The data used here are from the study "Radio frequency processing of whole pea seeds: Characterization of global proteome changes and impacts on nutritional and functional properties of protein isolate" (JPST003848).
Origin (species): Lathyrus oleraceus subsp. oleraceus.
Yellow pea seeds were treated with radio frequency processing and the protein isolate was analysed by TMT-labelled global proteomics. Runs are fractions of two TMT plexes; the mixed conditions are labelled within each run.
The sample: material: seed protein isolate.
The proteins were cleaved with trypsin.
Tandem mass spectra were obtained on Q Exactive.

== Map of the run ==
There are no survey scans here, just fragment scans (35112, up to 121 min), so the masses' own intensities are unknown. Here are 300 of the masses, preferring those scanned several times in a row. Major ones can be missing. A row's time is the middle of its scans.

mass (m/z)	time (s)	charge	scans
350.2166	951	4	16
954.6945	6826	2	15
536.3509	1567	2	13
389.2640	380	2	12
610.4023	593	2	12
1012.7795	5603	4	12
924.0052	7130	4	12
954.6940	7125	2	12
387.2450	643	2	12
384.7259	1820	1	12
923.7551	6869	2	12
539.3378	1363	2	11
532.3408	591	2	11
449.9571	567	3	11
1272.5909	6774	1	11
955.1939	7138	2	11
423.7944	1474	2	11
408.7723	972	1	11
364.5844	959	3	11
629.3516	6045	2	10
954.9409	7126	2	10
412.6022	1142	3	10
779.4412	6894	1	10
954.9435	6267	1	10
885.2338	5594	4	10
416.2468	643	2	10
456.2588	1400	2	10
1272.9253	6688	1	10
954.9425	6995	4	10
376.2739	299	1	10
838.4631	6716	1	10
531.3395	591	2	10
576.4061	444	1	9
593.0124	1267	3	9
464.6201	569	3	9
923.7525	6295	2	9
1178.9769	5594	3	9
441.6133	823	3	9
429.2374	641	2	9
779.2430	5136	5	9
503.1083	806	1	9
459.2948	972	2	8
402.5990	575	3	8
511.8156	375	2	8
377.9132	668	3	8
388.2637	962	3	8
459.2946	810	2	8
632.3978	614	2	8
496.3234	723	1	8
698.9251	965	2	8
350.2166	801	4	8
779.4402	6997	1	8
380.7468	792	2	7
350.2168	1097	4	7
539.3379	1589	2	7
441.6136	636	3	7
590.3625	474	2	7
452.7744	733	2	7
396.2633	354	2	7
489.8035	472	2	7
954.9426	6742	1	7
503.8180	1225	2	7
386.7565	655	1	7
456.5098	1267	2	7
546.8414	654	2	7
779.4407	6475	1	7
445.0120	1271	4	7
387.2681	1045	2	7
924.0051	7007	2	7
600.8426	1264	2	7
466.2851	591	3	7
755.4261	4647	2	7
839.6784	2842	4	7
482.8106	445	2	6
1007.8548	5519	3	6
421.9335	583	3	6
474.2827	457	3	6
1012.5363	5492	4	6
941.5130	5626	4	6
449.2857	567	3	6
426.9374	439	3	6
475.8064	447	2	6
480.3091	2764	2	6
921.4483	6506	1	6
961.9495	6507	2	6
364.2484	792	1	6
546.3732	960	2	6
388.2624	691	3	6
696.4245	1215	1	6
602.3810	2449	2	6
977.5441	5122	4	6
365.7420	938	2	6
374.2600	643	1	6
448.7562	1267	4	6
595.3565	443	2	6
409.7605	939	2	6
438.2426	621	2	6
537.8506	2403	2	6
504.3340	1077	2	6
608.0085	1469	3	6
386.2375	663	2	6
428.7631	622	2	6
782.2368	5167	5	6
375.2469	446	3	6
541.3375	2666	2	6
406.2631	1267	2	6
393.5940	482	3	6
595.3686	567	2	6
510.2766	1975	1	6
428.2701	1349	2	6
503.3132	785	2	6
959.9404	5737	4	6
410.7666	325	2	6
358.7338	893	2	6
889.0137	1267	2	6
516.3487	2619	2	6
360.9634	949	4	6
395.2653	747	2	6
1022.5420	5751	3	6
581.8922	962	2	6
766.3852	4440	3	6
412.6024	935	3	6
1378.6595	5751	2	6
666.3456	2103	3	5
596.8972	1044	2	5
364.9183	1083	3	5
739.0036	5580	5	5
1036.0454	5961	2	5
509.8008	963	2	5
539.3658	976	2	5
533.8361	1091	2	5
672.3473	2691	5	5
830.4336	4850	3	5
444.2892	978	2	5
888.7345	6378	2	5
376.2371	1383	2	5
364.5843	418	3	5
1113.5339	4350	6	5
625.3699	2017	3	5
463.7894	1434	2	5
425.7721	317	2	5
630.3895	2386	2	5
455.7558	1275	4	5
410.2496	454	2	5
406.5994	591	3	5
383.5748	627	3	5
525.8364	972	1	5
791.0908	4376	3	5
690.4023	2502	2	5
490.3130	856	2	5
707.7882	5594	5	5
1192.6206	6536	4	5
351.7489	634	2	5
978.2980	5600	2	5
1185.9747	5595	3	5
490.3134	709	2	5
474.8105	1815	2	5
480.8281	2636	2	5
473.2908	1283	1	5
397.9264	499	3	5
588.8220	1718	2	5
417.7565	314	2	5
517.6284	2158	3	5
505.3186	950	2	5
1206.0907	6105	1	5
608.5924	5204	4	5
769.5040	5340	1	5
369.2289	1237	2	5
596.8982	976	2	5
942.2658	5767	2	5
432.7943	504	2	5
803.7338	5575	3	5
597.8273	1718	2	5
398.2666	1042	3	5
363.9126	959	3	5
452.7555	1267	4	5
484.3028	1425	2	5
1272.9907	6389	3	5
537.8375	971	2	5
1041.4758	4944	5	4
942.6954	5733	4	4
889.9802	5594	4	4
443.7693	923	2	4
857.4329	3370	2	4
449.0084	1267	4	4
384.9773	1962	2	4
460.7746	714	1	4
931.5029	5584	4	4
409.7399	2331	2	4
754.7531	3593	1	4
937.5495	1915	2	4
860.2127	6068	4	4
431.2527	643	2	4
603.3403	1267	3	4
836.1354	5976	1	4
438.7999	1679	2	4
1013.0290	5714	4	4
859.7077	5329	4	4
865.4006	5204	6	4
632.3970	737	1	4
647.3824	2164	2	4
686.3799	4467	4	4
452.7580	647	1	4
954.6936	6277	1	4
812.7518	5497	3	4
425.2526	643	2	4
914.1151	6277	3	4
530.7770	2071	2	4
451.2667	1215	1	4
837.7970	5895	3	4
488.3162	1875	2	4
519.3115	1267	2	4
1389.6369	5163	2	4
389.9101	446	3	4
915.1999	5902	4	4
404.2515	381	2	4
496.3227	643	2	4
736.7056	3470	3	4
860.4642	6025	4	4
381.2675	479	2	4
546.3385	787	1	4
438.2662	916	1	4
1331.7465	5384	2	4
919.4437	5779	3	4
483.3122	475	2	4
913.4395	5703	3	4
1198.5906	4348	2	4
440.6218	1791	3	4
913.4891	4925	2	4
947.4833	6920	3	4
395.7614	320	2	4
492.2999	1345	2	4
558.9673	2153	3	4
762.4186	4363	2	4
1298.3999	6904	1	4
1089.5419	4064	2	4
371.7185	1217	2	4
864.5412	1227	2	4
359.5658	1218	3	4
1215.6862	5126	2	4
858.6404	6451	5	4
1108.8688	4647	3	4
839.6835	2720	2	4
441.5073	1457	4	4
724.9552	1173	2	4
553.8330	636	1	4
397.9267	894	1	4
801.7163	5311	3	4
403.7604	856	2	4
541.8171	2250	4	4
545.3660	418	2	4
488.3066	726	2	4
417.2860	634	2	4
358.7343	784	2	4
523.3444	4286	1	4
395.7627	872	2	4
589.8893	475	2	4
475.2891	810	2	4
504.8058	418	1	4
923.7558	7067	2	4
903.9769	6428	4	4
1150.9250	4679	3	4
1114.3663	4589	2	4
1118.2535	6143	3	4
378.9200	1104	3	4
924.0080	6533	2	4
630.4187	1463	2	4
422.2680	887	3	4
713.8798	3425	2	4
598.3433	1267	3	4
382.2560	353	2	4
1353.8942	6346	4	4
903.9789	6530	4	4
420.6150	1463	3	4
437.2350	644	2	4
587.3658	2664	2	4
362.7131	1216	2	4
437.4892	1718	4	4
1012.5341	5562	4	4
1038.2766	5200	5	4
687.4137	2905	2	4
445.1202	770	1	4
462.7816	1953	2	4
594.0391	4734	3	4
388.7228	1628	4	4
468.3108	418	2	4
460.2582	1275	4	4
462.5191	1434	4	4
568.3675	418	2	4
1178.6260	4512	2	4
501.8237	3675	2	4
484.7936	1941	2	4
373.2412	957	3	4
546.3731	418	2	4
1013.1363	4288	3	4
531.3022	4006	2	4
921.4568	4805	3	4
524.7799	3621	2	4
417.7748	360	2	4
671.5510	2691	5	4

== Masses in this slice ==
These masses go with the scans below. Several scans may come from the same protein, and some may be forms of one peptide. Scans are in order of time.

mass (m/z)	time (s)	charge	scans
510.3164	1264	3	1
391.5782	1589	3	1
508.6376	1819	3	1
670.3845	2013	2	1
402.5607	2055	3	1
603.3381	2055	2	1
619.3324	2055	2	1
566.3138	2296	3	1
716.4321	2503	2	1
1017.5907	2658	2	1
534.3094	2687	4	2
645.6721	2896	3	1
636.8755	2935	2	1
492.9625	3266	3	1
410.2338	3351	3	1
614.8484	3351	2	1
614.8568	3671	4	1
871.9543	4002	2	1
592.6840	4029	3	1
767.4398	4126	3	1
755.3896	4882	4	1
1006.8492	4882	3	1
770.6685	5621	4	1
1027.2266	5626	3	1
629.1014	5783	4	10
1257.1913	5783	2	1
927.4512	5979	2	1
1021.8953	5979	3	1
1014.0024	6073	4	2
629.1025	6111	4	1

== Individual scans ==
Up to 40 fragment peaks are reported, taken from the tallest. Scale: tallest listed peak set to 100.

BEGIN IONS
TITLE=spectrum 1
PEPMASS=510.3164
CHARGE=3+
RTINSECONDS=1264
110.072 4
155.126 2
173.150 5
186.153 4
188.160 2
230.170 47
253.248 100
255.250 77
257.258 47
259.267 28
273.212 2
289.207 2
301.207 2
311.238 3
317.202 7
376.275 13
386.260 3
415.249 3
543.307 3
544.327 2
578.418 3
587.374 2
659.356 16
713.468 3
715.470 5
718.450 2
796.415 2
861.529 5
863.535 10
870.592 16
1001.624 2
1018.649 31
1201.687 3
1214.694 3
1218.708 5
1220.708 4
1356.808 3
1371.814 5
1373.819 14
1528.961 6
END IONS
Possible identities:
#1 [TMT6plex]-SINDHK[TMT6plex]K[TMT6plex] (fairly high, 90%)
Peak labels:
- 110.072: Imm-H
- 230.170: whole tag
- 289.207: a1
- 317.202: b1
- 376.275: y1
- 544.327: b3
- 659.356: b4
- 796.415: b5
- 870.592: y3

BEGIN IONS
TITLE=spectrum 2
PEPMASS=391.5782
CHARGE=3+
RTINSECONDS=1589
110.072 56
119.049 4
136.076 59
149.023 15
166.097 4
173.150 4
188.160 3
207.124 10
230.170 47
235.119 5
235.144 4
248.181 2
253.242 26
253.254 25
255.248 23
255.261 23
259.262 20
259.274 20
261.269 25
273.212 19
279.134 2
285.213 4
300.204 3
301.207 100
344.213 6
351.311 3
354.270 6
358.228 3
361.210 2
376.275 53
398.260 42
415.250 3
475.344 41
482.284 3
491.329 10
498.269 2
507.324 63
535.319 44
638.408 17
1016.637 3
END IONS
Possible identities: unassigned

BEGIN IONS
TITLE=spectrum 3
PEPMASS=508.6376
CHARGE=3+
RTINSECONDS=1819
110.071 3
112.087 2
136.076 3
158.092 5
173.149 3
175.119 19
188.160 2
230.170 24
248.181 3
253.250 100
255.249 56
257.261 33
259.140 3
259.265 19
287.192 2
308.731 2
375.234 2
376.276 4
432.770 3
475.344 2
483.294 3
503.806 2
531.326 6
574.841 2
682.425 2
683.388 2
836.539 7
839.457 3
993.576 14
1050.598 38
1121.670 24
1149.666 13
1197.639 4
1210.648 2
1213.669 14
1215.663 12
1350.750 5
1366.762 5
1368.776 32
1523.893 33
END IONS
Possible identities:
#1 [TMT6plex]-GK[TMT6plex]GYEGVVTR (high, 99%)
Peak labels:
- 112.087: Imm-R-NH3
- 136.076: Imm-Y
- 158.092: y1-NH3
- 175.119: y1
- 230.170: whole tag
- 259.140: y2-NH3
- 287.192: b1
- 375.234: y3
- 432.770: b4^2
- 531.326: y5
- 993.576: b5
- 1050.598: b6
- 1121.670: a7
- 1149.666: b7
- 1523.893: prec

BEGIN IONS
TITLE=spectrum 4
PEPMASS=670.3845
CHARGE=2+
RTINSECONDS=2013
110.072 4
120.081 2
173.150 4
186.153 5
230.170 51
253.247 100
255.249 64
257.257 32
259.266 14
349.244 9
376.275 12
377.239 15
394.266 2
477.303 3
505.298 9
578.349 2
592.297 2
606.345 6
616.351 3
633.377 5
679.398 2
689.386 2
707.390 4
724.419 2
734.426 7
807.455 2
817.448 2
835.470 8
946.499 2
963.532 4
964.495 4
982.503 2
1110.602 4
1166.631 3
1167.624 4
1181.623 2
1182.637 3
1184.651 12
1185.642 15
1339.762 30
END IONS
Possible identities:
#1 [TMT6plex]-FQTTQEK[TMT6plex] (high, 99%)
Peak labels:
- 120.081: Imm-F
- 230.170: whole tag
- 349.244: a1
- 376.275: y1
- 377.239: b1
- 477.303: a2
- 505.298: b2
- 578.349: a3
- 606.345: b3
- 616.351: y3-NH3
- 633.377: y3
- 679.398: a4
- 689.386: b4-H2O
- 707.390: b4
- 734.426: y4
- 817.448: b5-H2O
- 835.470: y5
- 963.532: y6
- 964.495: b6
- 1339.762: prec

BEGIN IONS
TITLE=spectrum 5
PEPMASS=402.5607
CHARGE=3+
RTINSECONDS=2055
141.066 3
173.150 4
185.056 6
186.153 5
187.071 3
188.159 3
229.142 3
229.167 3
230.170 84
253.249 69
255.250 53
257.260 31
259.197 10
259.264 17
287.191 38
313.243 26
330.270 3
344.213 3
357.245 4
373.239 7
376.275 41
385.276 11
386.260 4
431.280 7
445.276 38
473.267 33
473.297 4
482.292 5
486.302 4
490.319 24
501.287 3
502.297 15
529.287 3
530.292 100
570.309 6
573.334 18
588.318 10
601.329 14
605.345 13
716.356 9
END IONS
Possible identities:
#1 [TMT6plex]-GWGADNK[TMT6plex] (high, 99%)
Peak labels:
- 187.071: internal AD
- 230.170: whole tag
- 259.197: a1
- 287.191: b1
- 376.275: y1
- 445.276: a2
- 473.267: b2
- 473.297: y2-NH3
- 490.319: y2
- 502.297: a3
- 530.292: b3
- 573.334: a4
- 588.318: y3-NH3
- 601.329: b4
- 605.345: y3
- 716.356: b5

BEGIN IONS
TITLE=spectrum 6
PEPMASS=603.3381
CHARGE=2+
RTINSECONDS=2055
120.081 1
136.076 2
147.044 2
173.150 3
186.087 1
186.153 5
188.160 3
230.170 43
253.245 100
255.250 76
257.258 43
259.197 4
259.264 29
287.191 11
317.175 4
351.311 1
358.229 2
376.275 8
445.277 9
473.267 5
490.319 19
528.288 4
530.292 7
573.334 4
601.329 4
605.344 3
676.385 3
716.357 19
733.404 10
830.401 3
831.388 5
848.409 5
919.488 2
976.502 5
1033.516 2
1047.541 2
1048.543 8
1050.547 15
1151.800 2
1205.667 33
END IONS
Same neutral mass as scan 5, in a different charge state and at about the same time. Recurring here: scan 5's b1, b2, b3, b4, b5, y1, y2 and y3.
Possible identities:
#1 [TMT6plex]-GWGADNK[TMT6plex] (high, 99%)
Peak labels:
- 230.170: whole tag
- 259.197: a1
- 287.191: b1
- 376.275: y1
- 445.277: a2
- 473.267: b2
- 490.319: y2
- 530.292: b3
- 573.334: a4
- 601.329: b4
- 605.344: y3
- 676.385: y4
- 716.357: b5
- 733.404: y5
- 830.401: b6
- 919.488: y6
- 1205.667: prec

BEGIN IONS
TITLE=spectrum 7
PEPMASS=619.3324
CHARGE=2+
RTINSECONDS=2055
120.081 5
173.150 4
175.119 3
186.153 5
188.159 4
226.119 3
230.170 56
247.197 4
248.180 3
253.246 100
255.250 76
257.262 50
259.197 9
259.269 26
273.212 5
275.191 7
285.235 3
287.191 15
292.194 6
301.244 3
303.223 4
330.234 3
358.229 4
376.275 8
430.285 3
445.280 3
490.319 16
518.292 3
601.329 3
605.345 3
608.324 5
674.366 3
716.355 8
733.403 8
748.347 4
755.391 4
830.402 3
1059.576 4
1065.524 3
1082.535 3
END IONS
Possible identities:
#1 [TMT6plex]-GW[Dioxidation]GADNK[TMT6plex] (low, 40%)
Peak labels:
- 230.170: whole tag
- 259.197: a1
- 287.191: b1
- 376.275: y1
- 490.319: y2
- 605.345: y3
- 733.403: y5
- 748.347: b5

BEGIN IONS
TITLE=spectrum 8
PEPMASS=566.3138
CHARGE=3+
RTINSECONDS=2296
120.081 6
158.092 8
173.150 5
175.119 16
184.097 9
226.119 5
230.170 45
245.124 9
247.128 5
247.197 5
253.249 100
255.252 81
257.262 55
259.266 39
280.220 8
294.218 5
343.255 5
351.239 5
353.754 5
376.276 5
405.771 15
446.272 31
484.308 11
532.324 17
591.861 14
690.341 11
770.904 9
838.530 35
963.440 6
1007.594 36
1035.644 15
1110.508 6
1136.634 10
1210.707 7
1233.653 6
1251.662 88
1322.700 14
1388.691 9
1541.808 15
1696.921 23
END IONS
Possible identities:
#1 [TMT6plex]-K[TMT6plex]FGTDEDALSR (high, 99%)
Peak labels:
- 120.081: Imm-F
- 158.092: y1-NH3
- 175.119: y1
- 230.170: whole tag
- 245.124: y2-NH3
- 294.218: b1^2
- 446.272: y4
- 690.341: y6
- 963.440: y9
- 1007.594: b5
- 1110.508: y10
- 1136.634: b6
- 1233.653: b7-H2O
- 1251.662: b7
- 1322.700: b8
- 1696.921: prec

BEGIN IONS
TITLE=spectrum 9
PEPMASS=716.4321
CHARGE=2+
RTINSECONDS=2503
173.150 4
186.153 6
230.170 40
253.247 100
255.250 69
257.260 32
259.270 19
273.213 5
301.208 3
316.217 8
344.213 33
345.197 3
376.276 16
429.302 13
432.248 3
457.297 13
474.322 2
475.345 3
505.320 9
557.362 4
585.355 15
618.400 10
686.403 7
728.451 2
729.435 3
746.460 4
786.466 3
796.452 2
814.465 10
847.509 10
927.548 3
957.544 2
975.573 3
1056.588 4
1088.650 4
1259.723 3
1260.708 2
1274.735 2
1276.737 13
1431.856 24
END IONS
Possible identities:
#1 [TMT6plex]-NIQTQLEK[TMT6plex] (high, 99%)
Peak labels:
- 230.170: whole tag
- 316.217: a1
- 344.213: b1
- 376.276: y1
- 429.302: a2
- 457.297: b2
- 505.320: y2
- 557.362: a3
- 585.355: b3
- 618.400: y3
- 686.403: b4
- 728.451: y4-H2O
- 729.435: y4-NH3
- 746.460: y4
- 786.466: a5
- 796.452: b5-H2O
- 814.465: b5
- 847.509: y5
- 927.548: b6
- 975.573: y6
- 1056.588: b7
- 1088.650: y7
- 1431.856: prec

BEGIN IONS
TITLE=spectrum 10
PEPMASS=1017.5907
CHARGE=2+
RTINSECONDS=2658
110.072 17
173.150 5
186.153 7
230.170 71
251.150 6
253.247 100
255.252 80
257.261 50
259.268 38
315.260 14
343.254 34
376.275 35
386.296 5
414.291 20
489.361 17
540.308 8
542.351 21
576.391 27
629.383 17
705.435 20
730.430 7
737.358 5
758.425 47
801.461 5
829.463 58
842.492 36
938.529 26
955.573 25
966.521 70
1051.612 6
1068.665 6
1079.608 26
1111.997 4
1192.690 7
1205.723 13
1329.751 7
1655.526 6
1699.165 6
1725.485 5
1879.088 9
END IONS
Possible identities:
#1 [TMT6plex]-LAQSEAHIIHESLK[TMT6plex] (high, 99%)
Peak labels:
- 110.072: Imm-H
- 230.170: whole tag
- 251.150: internal HI
- 315.260: a1
- 343.254: b1
- 376.275: y1
- 386.296: a2
- 414.291: b2
- 489.361: y2
- 540.308: b8^2
- 542.351: b3
- 576.391: y3
- 629.383: b4
- 705.435: y4
- 730.430: a5
- 758.425: b5
- 829.463: b6
- 842.492: y5
- 938.529: a7
- 955.573: y6
- 966.521: b7
- 1051.612: a8
- 1068.665: y7
- 1079.608: b8
- 1192.690: b9
- 1205.723: y8
- 1329.751: b10

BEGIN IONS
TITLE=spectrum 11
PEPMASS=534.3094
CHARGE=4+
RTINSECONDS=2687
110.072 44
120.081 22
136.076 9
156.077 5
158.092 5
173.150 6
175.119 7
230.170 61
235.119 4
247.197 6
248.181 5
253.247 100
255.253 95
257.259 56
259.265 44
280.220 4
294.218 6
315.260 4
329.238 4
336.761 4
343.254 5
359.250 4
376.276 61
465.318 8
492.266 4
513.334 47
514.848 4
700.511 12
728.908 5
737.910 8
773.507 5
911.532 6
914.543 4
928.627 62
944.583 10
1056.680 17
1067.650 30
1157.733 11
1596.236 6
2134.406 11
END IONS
Possible identities:
#1 [TMT6plex]-K[TMT6plex]LLDQTSDDFHK[TMT6plex] (high, 99%)
Peak labels:
- 110.072: Imm-H
- 120.081: Imm-F
- 230.170: whole tag
- 294.218: b1^2
- 359.250: y1-NH3
- 376.276: y1
- 513.334: y2
- 700.511: b2
- 728.908: b9-H2O^2
- 737.910: b9^2
- 928.627: b4
- 1056.680: b5
- 1157.733: b6

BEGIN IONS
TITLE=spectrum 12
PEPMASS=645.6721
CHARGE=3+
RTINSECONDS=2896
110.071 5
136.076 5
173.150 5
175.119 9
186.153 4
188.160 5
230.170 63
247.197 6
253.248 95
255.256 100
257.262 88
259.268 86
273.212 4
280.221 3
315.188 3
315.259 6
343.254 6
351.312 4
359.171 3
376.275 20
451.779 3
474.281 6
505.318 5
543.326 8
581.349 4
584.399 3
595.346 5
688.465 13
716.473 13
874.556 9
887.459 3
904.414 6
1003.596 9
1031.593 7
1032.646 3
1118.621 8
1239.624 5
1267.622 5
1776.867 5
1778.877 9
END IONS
Possible identities:
#1 [+229.1629]-K[+229.1629]EWESC[+45.9877]YEK[+229.1629] (fairly high, 90%)
Peak labels:
- 136.076: Imm-Y
- 230.170: whole tag
- 376.275: y1
- 451.779: b3^2
- 505.318: y2
- 716.473: b2
- 874.556: a3
- 904.414: y5
- 1003.596: a4
- 1031.593: b4
- 1118.621: b5
- 1239.624: a6
- 1267.622: b6

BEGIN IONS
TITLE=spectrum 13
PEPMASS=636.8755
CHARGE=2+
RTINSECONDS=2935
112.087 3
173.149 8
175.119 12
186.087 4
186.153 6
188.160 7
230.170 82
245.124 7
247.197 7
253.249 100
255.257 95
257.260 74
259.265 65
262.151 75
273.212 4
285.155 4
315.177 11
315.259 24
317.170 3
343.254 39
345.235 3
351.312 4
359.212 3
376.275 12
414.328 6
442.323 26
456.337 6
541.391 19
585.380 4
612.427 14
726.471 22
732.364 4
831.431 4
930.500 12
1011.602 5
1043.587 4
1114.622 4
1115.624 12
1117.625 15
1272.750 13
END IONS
Possible identities:
#1 [TMT6plex]-LVVANIGDSR (high, 99%)
Peak labels:
- 112.087: Imm-R-NH3
- 175.119: y1
- 230.170: whole tag
- 245.124: y2-NH3
- 262.151: y2
- 285.155: internal VAN
- 315.259: a1
- 343.254: b1
- 414.328: a2
- 442.323: b2
- 541.391: b3
- 612.427: b4
- 726.471: b5
- 732.364: y7
- 831.431: y8
- 930.500: y9
- 1011.602: b8
- 1272.750: prec

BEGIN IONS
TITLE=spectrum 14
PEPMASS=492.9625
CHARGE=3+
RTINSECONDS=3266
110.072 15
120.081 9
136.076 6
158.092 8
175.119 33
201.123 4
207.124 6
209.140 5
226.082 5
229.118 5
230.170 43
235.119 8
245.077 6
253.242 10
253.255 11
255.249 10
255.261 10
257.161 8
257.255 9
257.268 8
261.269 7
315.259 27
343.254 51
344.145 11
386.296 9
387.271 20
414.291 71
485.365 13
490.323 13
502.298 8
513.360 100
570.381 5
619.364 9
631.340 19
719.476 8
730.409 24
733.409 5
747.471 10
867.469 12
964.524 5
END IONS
Possible identities:
#1 [TMT6plex]-LAVPHVEDIVR (high, 99%)
Peak labels:
- 110.072: Imm-H
- 158.092: y1-NH3
- 175.119: y1
- 201.123: internal VE-CO
- 207.124: internal PH-CO
- 229.118: internal VE
- 230.170: whole tag
- 235.119: internal PH
- 245.077: internal ED
- 257.161: y2-NH3
- 315.259: a1
- 343.254: b1
- 344.145: internal VED
- 386.296: a2
- 387.271: y3
- 414.291: b2
- 485.365: a3
- 502.298: y4
- 513.360: b3
- 631.340: y5
- 719.476: a5
- 730.409: y6
- 747.471: b5
- 867.469: y7
- 964.524: y8

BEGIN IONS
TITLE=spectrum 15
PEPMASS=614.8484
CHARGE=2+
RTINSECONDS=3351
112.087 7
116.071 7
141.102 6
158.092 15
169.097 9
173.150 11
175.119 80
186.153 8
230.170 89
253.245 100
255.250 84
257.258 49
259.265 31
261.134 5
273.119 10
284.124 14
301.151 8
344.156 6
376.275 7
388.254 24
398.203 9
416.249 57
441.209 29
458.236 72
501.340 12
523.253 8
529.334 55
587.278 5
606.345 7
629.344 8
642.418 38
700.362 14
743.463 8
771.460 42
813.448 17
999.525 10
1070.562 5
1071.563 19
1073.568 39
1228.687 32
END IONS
Possible identities:
#1 [TMT6plex]-WILEPADR (high, 99%)
Peak labels:
- 112.087: Imm-R-NH3
- 141.102: internal PA-CO
- 158.092: y1-NH3
- 169.097: internal PA
- 175.119: y1
- 230.170: whole tag
- 273.119: y2-NH3
- 284.124: internal PAD
- 344.156: y3-NH3
- 388.254: a1
- 416.249: b1
- 441.209: y4-NH3
- 458.236: y4
- 501.340: a2
- 529.334: b2
- 587.278: y5
- 642.418: b3
- 700.362: y6
- 743.463: a4
- 771.460: b4
- 813.448: y7
- 1228.687: prec

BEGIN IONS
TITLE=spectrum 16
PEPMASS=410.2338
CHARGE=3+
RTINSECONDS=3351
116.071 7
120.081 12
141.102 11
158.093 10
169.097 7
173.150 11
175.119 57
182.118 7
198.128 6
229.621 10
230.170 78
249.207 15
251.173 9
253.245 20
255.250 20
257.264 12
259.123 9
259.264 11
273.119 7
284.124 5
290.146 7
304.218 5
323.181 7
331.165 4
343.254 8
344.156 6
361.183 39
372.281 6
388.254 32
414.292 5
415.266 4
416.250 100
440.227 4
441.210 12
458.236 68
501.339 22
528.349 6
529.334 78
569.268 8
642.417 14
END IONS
Same neutral mass as scan 15, at another charge and at about the same time. Recurring here: that scan's b1, b2, b3, y1 and y4.
Possible identities:
#1 [TMT6plex]-WILEPADR (high, 99%)
Peak labels:
- 141.102: internal PA-CO
- 158.093: y1-NH3
- 169.097: internal PA
- 175.119: y1
- 229.621: y4^2
- 230.170: whole tag
- 273.119: y2-NH3
- 284.124: internal PAD
- 290.146: y2
- 344.156: y3-NH3
- 361.183: y3
- 388.254: a1
- 416.250: b1
- 440.227: y4-H2O
- 441.210: y4-NH3
- 458.236: y4
- 501.339: a2
- 529.334: b2
- 569.268: y5-H2O
- 642.417: b3

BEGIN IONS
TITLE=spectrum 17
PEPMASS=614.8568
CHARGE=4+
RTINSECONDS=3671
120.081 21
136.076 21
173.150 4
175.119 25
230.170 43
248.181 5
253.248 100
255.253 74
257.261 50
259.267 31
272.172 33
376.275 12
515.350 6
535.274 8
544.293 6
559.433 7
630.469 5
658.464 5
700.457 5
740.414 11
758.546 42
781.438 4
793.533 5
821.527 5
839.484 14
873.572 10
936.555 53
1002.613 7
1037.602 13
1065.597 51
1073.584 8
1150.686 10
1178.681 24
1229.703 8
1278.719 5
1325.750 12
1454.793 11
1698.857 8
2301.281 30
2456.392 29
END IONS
Possible identities:
#1 [TMT6plex]-K[TMT6plex]AYDELFEEDLLK[TMT6plex]R (high, 99%)
Peak labels:
- 120.081: Imm-F
- 136.076: Imm-Y
- 175.119: y1
- 230.170: whole tag
- 515.350: y2-NH3
- 559.433: a1
- 630.469: a2
- 658.464: b2
- 758.546: y4
- 793.533: a3
- 821.527: b3
- 873.572: y5
- 936.555: b4
- 1002.613: y6
- 1037.602: a5
- 1065.597: b5
- 1150.686: a6
- 1178.681: b6
- 1278.719: y8
- 1325.750: b7
- 1454.793: b8
- 1698.857: b10
- 2456.392: prec

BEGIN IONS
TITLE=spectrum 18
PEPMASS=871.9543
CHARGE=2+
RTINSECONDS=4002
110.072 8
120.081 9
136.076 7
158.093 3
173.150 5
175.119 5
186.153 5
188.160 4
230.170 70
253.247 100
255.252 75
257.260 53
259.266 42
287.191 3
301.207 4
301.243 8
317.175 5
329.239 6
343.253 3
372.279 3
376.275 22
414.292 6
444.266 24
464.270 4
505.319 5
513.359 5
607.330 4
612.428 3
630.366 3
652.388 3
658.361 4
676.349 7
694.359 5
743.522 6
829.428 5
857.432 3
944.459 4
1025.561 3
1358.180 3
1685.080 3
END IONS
Possible identities:
#1 [TMT6plex]-VDYSYSFFEK[TMT6plex] (high, 99%)
Peak labels:
- 120.081: Imm-F
- 136.076: Imm-Y
- 230.170: whole tag
- 301.243: a1
- 329.239: b1
- 376.275: y1
- 444.266: b2
- 505.319: y2
- 607.330: b3
- 652.388: y3
- 676.349: b4-H2O
- 694.359: b4
- 829.428: a5
- 857.432: b5
- 944.459: b6

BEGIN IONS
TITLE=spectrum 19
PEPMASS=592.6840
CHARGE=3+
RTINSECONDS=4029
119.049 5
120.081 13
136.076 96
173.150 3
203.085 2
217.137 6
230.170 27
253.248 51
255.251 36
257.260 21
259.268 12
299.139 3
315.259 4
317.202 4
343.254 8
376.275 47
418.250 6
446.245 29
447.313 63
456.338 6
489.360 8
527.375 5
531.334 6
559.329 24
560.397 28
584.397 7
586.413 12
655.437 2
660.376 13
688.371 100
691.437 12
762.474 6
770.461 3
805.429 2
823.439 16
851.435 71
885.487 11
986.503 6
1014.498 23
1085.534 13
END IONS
Possible identities:
#1 [TMT6plex]-IIAGADDFGTPLK[TMT6plex] (high, 99%)
Peak labels:
- 120.081: Imm-F
- 230.170: whole tag
- 315.259: a1
- 343.254: b1
- 376.275: y1
- 456.338: b2
- 489.360: y2
- 527.375: b3
- 584.397: b4
- 586.413: y3
- 655.437: b5
- 770.461: b6
- 885.487: b7
Probably co-isolated: [TMT6plex]-SEIEYYAMLAK[TMT6plex] (3+, m/z 592.66): b2 446.245, y2 447.313, b3 559.329, y3 560.397, b4 688.371, y4 691.437, y5 762.474, b5 851.435, b6 1014.498, b7 1085.534

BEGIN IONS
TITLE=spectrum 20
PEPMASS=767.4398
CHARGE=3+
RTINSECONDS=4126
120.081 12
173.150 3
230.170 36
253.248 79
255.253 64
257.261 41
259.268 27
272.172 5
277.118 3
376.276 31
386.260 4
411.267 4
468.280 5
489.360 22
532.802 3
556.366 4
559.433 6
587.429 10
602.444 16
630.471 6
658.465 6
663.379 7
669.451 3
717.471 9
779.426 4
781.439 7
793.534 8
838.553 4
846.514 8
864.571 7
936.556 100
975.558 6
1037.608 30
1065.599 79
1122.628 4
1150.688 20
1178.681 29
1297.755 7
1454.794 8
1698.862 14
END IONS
Against scan 17, this peptide measures about 156.10 Da lighter. Recurring here: that scan's b2, b4, b5, b6, b8 and b10. Moved by the same mass: scan 17's y4 to 602.444 (y3 here), y5 to 717.471 (y4 here), y6 to 846.514 (y5 here), y8 to 1122.628 (y7 here).
Possible identities:
#1 [TMT6plex]-K[TMT6plex]AYDELFEEDLLK[TMT6plex] (high, 99%)
Peak labels:
- 120.081: Imm-F
- 230.170: whole tag
- 277.118: internal FE
- 376.276: y1
- 411.267: b3^2
- 489.360: y2
- 559.433: a1
- 587.429: b1
- 602.444: y3
- 630.471: a2
- 658.465: b2
- 663.379: b7^2
- 717.471: y4
- 793.534: a3
- 846.514: y5
- 936.556: b4
- 975.558: y6
- 1037.608: a5
- 1065.599: b5
- 1122.628: y7
- 1150.688: a6
- 1178.681: b6
- 1454.794: b8
- 1698.862: b10

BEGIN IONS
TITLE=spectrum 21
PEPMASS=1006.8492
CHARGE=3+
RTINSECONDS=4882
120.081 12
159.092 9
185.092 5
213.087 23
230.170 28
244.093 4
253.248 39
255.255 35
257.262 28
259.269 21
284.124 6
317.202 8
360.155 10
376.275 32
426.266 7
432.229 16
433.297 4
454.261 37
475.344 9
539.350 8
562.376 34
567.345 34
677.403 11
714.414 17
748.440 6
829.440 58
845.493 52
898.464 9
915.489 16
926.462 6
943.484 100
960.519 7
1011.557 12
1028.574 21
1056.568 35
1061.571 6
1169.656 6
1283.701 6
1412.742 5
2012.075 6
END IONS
Possible identities:
#1 [TMT6plex]-SHLFDNIINEPDFWTDPADSVK[TMT6plex] (high, 99%)
Peak labels:
- 120.081: Imm-F
- 159.092: Imm-W
- 185.092: internal PD-CO
- 213.087: internal PD
- 230.170: whole tag
- 244.093: internal NE
- 284.124: internal DPA
- 317.202: b1
- 360.155: internal PDF
- 376.275: y1
- 426.266: a2
- 454.261: b2
- 475.344: y2
- 539.350: a3
- 562.376: y3
- 567.345: b3
- 677.403: y4
- 714.414: b4
- 748.440: y5
- 829.440: b5
- 845.493: y6
- 915.489: a6
- 926.462: b6-NH3
- 943.484: b6
- 960.519: y7
- 1028.574: a7
- 1056.568: b7
- 1061.571: y8
- 1169.656: b8
- 1283.701: b9
- 1412.742: b10

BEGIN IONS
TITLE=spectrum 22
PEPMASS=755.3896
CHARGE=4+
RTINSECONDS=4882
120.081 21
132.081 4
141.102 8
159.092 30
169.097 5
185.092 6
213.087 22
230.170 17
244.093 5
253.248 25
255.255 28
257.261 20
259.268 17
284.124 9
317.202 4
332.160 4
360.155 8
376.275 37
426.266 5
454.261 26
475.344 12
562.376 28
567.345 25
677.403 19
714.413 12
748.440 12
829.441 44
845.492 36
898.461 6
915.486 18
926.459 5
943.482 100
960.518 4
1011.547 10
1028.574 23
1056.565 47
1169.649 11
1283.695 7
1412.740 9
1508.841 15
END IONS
The same neutral mass as scan 21, in a different charge state and at about the same time. The peaks in common include scan 21's b10, y1, y2, y3, y4, y5, y6 and y7.
Possible identities:
#1 [TMT6plex]-SHLFDNIINEPDFWTDPADSVK[TMT6plex] (high, 99%)
Peak labels:
- 120.081: Imm-F
- 141.102: internal PA-CO
- 159.092: Imm-W
- 169.097: internal PA
- 185.092: internal PD-CO
- 213.087: internal PD
- 230.170: whole tag
- 244.093: internal NE
- 284.124: internal DPA
- 317.202: b1
- 360.155: internal PDF
- 376.275: y1
- 426.266: a2
- 454.261: b2
- 475.344: y2
- 562.376: y3
- 567.345: b3
- 677.403: y4
- 714.413: b4
- 748.440: y5
- 829.441: b5
- 845.492: y6
- 915.486: a6
- 926.459: b6-NH3
- 943.482: b6
- 960.518: y7
- 1028.574: a7
- 1056.565: b7
- 1169.649: b8
- 1283.695: b9
- 1412.740: b10

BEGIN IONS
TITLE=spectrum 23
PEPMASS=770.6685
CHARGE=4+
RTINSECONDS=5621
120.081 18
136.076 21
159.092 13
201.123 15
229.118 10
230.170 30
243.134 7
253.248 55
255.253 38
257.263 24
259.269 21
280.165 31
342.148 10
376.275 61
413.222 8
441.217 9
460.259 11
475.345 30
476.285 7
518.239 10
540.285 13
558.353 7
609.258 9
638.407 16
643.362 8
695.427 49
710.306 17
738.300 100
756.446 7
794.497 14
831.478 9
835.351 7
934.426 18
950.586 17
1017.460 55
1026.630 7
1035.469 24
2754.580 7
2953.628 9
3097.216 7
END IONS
Possible identities:
#1 [+229.1629]-ETC[+45.9877]EPVTIIETPPM[+15.9949]VVVGVVGYVK[+229.1629] (fairly high, 90%)
Peak labels:
- 136.076: Imm-Y
- 201.123: internal VT
- 230.170: whole tag
- 243.134: internal IE
- 342.148: internal PPM[+15.9949]
- 376.275: y1
- 441.217: internal PPM[+15.9949]V
- 460.259: b2
- 475.345: y2
- 540.285: internal PPM[+15.9949]VV
- 609.258: b3
- 638.407: y3
- 695.427: y4
- 710.306: a4
- 738.300: b4
- 794.497: y5
- 835.351: b5
- 934.426: b6
- 950.586: y7
- 1017.460: b7-H2O
- 1035.469: b7

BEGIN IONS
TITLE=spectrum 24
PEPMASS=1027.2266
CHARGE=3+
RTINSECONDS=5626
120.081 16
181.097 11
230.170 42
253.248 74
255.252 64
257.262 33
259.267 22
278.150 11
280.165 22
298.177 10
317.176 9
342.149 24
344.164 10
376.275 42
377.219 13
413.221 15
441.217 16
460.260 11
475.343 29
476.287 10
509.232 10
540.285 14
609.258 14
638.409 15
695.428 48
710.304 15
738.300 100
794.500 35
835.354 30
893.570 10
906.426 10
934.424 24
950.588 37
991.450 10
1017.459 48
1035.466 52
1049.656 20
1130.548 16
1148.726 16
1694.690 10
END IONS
The same neutral mass as scan 23, at another charge and at about the same time. Recurring here: that scan's b6, b7, y1, y2, y3, y4, y5 and y7.
Possible identities:
#1 [+229.1629]-ETC[+45.9877]EPVTIIETPPM[+15.9949]VVVGVVGYVK[+229.1629] (fairly high, 90%)
Peak labels:
- 230.170: whole tag
- 280.165: internal PVT-H2O
- 298.177: internal PVT
- 342.149: internal PPM[+15.9949]
- 344.164: internal PM[+15.9949]V
- 376.275: y1
- 441.217: internal PPM[+15.9949]V
- 460.260: b2
- 475.343: y2
- 540.285: internal PPM[+15.9949]VV
- 609.258: b3
- 638.409: y3
- 695.428: y4
- 710.304: a4
- 738.300: b4
- 794.500: y5
- 835.354: b5
- 893.570: y6
- 906.426: a6
- 934.424: b6
- 950.588: y7
- 1017.459: b7-H2O
- 1035.466: b7
- 1049.656: y8
- 1130.548: b8-H2O
- 1148.726: y9

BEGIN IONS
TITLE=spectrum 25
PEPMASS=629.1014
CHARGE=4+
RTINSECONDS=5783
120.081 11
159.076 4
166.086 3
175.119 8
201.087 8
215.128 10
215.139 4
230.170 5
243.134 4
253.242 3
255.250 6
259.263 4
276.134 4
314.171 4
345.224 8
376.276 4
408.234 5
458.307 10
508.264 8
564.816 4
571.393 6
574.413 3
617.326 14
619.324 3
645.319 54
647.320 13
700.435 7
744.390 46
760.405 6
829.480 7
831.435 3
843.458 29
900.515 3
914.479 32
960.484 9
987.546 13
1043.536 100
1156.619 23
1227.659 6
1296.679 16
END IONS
Possible identities:
#1 [TMT6plex]-DYHVVAEIASVLSAEELLAVR (high, 99%)
Peak labels:
- 159.076: internal AS
- 175.119: y1
- 201.087: internal AE
- 215.139: internal EI-CO
- 230.170: whole tag
- 243.134: internal EI
- 314.171: internal AEI
- 345.224: y3
- 458.307: y4
- 508.264: b2
- 571.393: y5
- 617.326: a3
- 645.319: b3
- 700.435: y6
- 744.390: b4
- 829.480: y7
- 843.458: b5
- 900.515: y8
- 987.546: y9
- 1043.536: b7
- 1156.619: b8
- 1227.659: b9
- 1296.679: b10-H2O

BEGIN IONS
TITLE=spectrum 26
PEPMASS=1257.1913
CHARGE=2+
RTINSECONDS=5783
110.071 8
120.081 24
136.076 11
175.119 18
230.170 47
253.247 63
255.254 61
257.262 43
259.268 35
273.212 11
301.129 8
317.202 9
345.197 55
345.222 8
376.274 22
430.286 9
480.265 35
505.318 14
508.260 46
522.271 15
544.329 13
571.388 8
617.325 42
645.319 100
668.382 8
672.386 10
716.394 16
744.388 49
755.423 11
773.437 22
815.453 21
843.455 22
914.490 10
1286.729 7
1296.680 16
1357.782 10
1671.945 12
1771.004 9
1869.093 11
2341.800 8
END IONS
Same neutral mass as scan 25, in a different charge state and at about the same time. Recurring here: that scan's b2, b3, b4, b5, y1, y3 and y5.
Possible identities:
#1 [TMT6plex]-DYHVVAEIASVLSAEELLAVR (high, 99%)
Peak labels:
- 110.071: Imm-H
- 136.076: Imm-Y
- 175.119: y1
- 230.170: whole tag
- 301.129: internal YH
- 317.202: a1
- 345.197: b1
- 345.222: y3
- 480.265: a2
- 508.260: b2
- 571.388: y5
- 617.325: a3
- 645.319: b3
- 716.394: a4
- 744.388: b4
- 843.455: b5
- 914.490: b6
- 1286.729: y12
- 1296.680: b10-H2O

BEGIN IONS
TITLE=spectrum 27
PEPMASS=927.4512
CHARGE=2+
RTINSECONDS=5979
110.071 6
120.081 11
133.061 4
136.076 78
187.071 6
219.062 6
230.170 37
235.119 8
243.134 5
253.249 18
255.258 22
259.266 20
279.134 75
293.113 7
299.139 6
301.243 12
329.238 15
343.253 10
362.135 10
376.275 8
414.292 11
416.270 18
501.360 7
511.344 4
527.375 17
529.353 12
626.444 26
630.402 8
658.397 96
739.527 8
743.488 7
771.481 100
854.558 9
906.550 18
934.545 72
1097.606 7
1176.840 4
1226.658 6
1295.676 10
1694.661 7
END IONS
Possible identities:
#1 [+229.1629]-VSLELYYESLC[+45.9877]PY (fairly high, 90%)
Peak labels:
- 136.076: Imm-Y
- 230.170: whole tag
- 243.134: internal LE
- 279.134: y2
- 293.113: internal YE
- 301.243: a1
- 329.238: b1
- 416.270: b2
- 501.360: a3
- 511.344: b3-H2O
- 529.353: b3
- 630.402: a4
- 658.397: b4
- 743.488: a5
- 771.481: b5
- 906.550: a6
- 934.545: b6
- 1097.606: b7
- 1226.658: b8
- 1295.676: b9-H2O

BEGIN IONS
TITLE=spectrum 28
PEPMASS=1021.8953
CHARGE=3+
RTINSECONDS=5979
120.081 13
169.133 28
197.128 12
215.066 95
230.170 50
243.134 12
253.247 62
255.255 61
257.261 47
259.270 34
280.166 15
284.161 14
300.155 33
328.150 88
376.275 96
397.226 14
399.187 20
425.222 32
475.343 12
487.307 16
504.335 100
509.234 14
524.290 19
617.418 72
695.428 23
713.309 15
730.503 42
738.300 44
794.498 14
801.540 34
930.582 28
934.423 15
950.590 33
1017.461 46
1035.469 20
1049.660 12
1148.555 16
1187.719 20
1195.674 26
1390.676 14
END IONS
Relative to scan 23, the neutral mass is about 15.98 Da lighter. The peaks in common include scan 23's b4, b6, b7, y1, y2, y4, y5 and y7.
Possible identities:
#1 [+229.1629]-ETC[+45.9877]EPVTIIETPPMVVVGVVGYVK[+229.1629] (fairly high, 90%)
Peak labels:
- 230.170: whole tag
- 328.150: internal ETP
- 376.275: y1
- 425.222: internal PPMV
- 475.343: y2
- 524.290: internal PPMVV
- 695.428: y4
- 738.300: b4
- 794.498: y5
- 934.423: b6
- 950.590: y7
- 1017.461: b7-H2O
- 1035.469: b7
- 1049.660: y8
- 1148.555: b8
- 1390.676: b10

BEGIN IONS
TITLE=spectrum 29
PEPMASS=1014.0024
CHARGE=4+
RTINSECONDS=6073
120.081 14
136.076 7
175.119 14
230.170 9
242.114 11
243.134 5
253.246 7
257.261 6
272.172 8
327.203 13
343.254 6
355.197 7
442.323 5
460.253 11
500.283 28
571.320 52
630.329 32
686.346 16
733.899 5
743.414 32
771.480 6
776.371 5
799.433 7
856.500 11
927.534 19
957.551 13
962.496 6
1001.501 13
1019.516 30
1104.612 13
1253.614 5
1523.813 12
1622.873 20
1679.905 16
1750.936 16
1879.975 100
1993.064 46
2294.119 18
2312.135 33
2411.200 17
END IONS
Possible identities:
#1 [+229.1629]-LVTVEEGFPQHGVGAEIC[+45.9877]TSVIEESFGYLDAPVER (fairly high, 90%)
Peak labels:
- 120.081: Imm-F
- 136.076: Imm-Y
- 175.119: y1
- 230.170: whole tag
- 243.134: internal EI
- 343.254: b1
- 442.323: b2
- 500.283: y4
- 571.320: y5
- 686.346: y6
- 733.899: b11^2
- 771.480: b5
- 799.433: y7
- 957.551: b7
- 962.496: y8
- 1001.501: y9-H2O
- 1019.516: y9
- 1104.612: b8
- 1253.614: y11
- 1523.813: b12
- 1622.873: b13
- 1679.905: b14
- 1750.936: b15
- 1879.975: b16
- 1993.064: b17
- 2312.135: b20-H2O
- 2411.200: b21-H2O

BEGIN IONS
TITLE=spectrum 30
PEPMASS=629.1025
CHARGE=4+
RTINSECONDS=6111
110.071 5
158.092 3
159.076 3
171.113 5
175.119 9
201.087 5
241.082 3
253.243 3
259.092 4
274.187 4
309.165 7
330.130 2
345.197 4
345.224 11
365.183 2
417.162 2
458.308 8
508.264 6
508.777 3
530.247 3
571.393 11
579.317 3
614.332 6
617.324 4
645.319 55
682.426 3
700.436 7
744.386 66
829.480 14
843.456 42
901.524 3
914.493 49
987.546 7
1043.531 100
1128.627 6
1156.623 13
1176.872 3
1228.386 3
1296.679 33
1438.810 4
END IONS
The same precursor as scan 25, but 5 min later. Shared peaks include that scan's b8, y1, y3, y4, y5, y6, y7 and y9.
Possible identities:
#1 [TMT6plex]-DYHVVAEIASVLSAEELLAVR (high, 99%)
Peak labels:
- 110.071: Imm-H
- 158.092: y1-NH3
- 159.076: internal AS
- 171.113: internal VA
- 175.119: y1
- 201.087: internal AE
- 241.082: internal EE-H2O
- 259.092: internal EE
- 274.187: y2
- 330.130: internal AEE
- 345.197: b1
- 345.224: y3
- 417.162: internal SAEE
- 458.308: y4
- 508.264: b2
- 571.393: y5
- 614.332: b9^2
- 617.324: a3
- 645.319: b3
- 682.426: y6-H2O
- 700.436: y6
- 744.386: b4
- 829.480: y7
- 843.456: b5
- 914.493: b6
- 987.546: y9
- 1043.531: b7
- 1128.627: a8
- 1156.623: b8
- 1296.679: b10-H2O

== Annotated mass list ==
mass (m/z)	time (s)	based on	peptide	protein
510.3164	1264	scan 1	[TMT6plex]-SINDHK[TMT6plex]K[TMT6plex]	Annexin (A0A9D4WX61)
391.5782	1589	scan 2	unknown	-
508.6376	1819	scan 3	[TMT6plex]-GK[TMT6plex]GYEGVVTR	60S ribosomal protein L3 (A0A9D4WFY5)
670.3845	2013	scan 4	[TMT6plex]-FQTTQEK[TMT6plex]	60S ribosomal protein L3 (A0A9D4WFY5)
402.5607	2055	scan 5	[TMT6plex]-GWGADNK[TMT6plex]	Annexin (A0A9D4WX61)
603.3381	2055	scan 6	[TMT6plex]-GWGADNK[TMT6plex]	Annexin (A0A9D4WX61)
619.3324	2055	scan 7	[TMT6plex]-GW[Dioxidation]GADNK[TMT6plex] (only a guess)	Annexin (A0A9D4WX61), if the peptide is right
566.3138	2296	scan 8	[TMT6plex]-K[TMT6plex]FGTDEDALSR	Annexin (A0A9D4WX61)
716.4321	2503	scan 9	[TMT6plex]-NIQTQLEK[TMT6plex]	60S ribosomal protein L3 (A0A9D4WFY5)
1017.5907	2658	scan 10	[TMT6plex]-LAQSEAHIIHESLK[TMT6plex]	Annexin (A0A9D4WX61)
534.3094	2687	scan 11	[TMT6plex]-K[TMT6plex]LLDQTSDDFHK[TMT6plex]	Annexin (A0A9D4WX61)
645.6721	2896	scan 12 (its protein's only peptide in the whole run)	[+229.1629]-K[+229.1629]EWESC[+45.9877]YEK[+229.1629]	Gamma-interferon-inducible lysosomal thiol reductase (A0A9D4WSX6) (rests on one peptide)
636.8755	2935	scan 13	[TMT6plex]-LVVANIGDSR	protein-serine/threonine phosphatase (A0A9D4XI04)
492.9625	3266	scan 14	[TMT6plex]-LAVPHVEDIVR	Pyruvate dehydrogenase E1 component subunit beta (A0A9D5B6B2)
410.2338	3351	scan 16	[TMT6plex]-WILEPADR	Annexin (A0A9D4WX61)
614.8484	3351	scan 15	[TMT6plex]-WILEPADR	Annexin (A0A9D4WX61)
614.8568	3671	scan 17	[TMT6plex]-K[TMT6plex]AYDELFEEDLLK[TMT6plex]R	Annexin (A0A9D4WX61)
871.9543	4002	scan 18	[TMT6plex]-VDYSYSFFEK[TMT6plex]	a variant or close relative of 60S ribosomal protein L3 (A0A9D4WFY5)
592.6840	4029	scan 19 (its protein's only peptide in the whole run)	[TMT6plex]-IIAGADDFGTPLK[TMT6plex]	Cupin type-2 domain-containing protein (A0A9D4XPH6) (rests on one peptide)
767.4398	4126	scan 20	[TMT6plex]-K[TMT6plex]AYDELFEEDLLK[TMT6plex]	Annexin (A0A9D4WX61)
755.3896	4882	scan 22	[TMT6plex]-SHLFDNIINEPDFWTDPADSVK[TMT6plex]	protein-serine/threonine phosphatase (A0A9D4XI04)
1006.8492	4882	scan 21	[TMT6plex]-SHLFDNIINEPDFWTDPADSVK[TMT6plex]	protein-serine/threonine phosphatase (A0A9D4XI04)
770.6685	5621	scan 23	[+229.1629]-ETC[+45.9877]EPVTIIETPPM[+15.9949]VVVGVVGYVK[+229.1629]	60S ribosomal protein L3 (A0A9D4WFY5)
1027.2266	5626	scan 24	[+229.1629]-ETC[+45.9877]EPVTIIETPPM[+15.9949]VVVGVVGYVK[+229.1629]	60S ribosomal protein L3 (A0A9D4WFY5)
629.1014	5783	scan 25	[TMT6plex]-DYHVVAEIASVLSAEELLAVR	Annexin (A0A9D4WX61)
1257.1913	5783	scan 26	[TMT6plex]-DYHVVAEIASVLSAEELLAVR	Annexin (A0A9D4WX61)
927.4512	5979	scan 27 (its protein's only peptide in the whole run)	[+229.1629]-VSLELYYESLC[+45.9877]PY	Gamma-interferon-inducible lysosomal thiol reductase (A0A9D4WSX6) (rests on one peptide)
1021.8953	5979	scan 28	[+229.1629]-ETC[+45.9877]EPVTIIETPPMVVVGVVGYVK[+229.1629]	60S ribosomal protein L3 (A0A9D4WFY5)
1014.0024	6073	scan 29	[+229.1629]-LVTVEEGFPQHGVGAEIC[+45.9877]TSVIEESFGYLDAPVER	Pyruvate dehydrogenase E1 component subunit beta (A0A9D5B6B2)
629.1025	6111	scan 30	[TMT6plex]-DYHVVAEIASVLSAEELLAVR	Annexin (A0A9D4WX61)

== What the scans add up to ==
- Scans 1, 5, 6, 8, 10, 11, 15, 16, 17, 20, 25, 26 and 30: 9 peptides of Annexin (KIW84_056064, A0A9D4WX61). These scans cover residues 25-31, 50-63, 79-86, 101-121, 166-179, 219-230, 238-244 and 256-266 of its 315 residues. Scan 7 may belong here too.
- Scans 3, 4, 9, 18, 23, 24 and 28: 5 peptides of 60S ribosomal protein L3 (KIW84_065169, A0A9D4WFY5) or of its close relatives.
- Scans 12 and 27: 2 peptides of Gamma-interferon-inducible lysosomal thiol reductase (KIW84_054389, A0A9D4WSX6). These scans cover residues 31-43 and 127-135 of its 257 residues.
- Scans 13, 21 and 22: 2 peptides of protein-serine/threonine phosphatase (KIW84_044255, A0A9D4XI04). These scans cover residues 89-110 and 145-154 of its 287 residues.
- Scans 14 and 29: 2 peptides of Pyruvate dehydrogenase E1 component subunit beta (KIW84_035897, A0A9D5B6B2). These scans cover residues 283-317 and 334-344 of its 360 residues.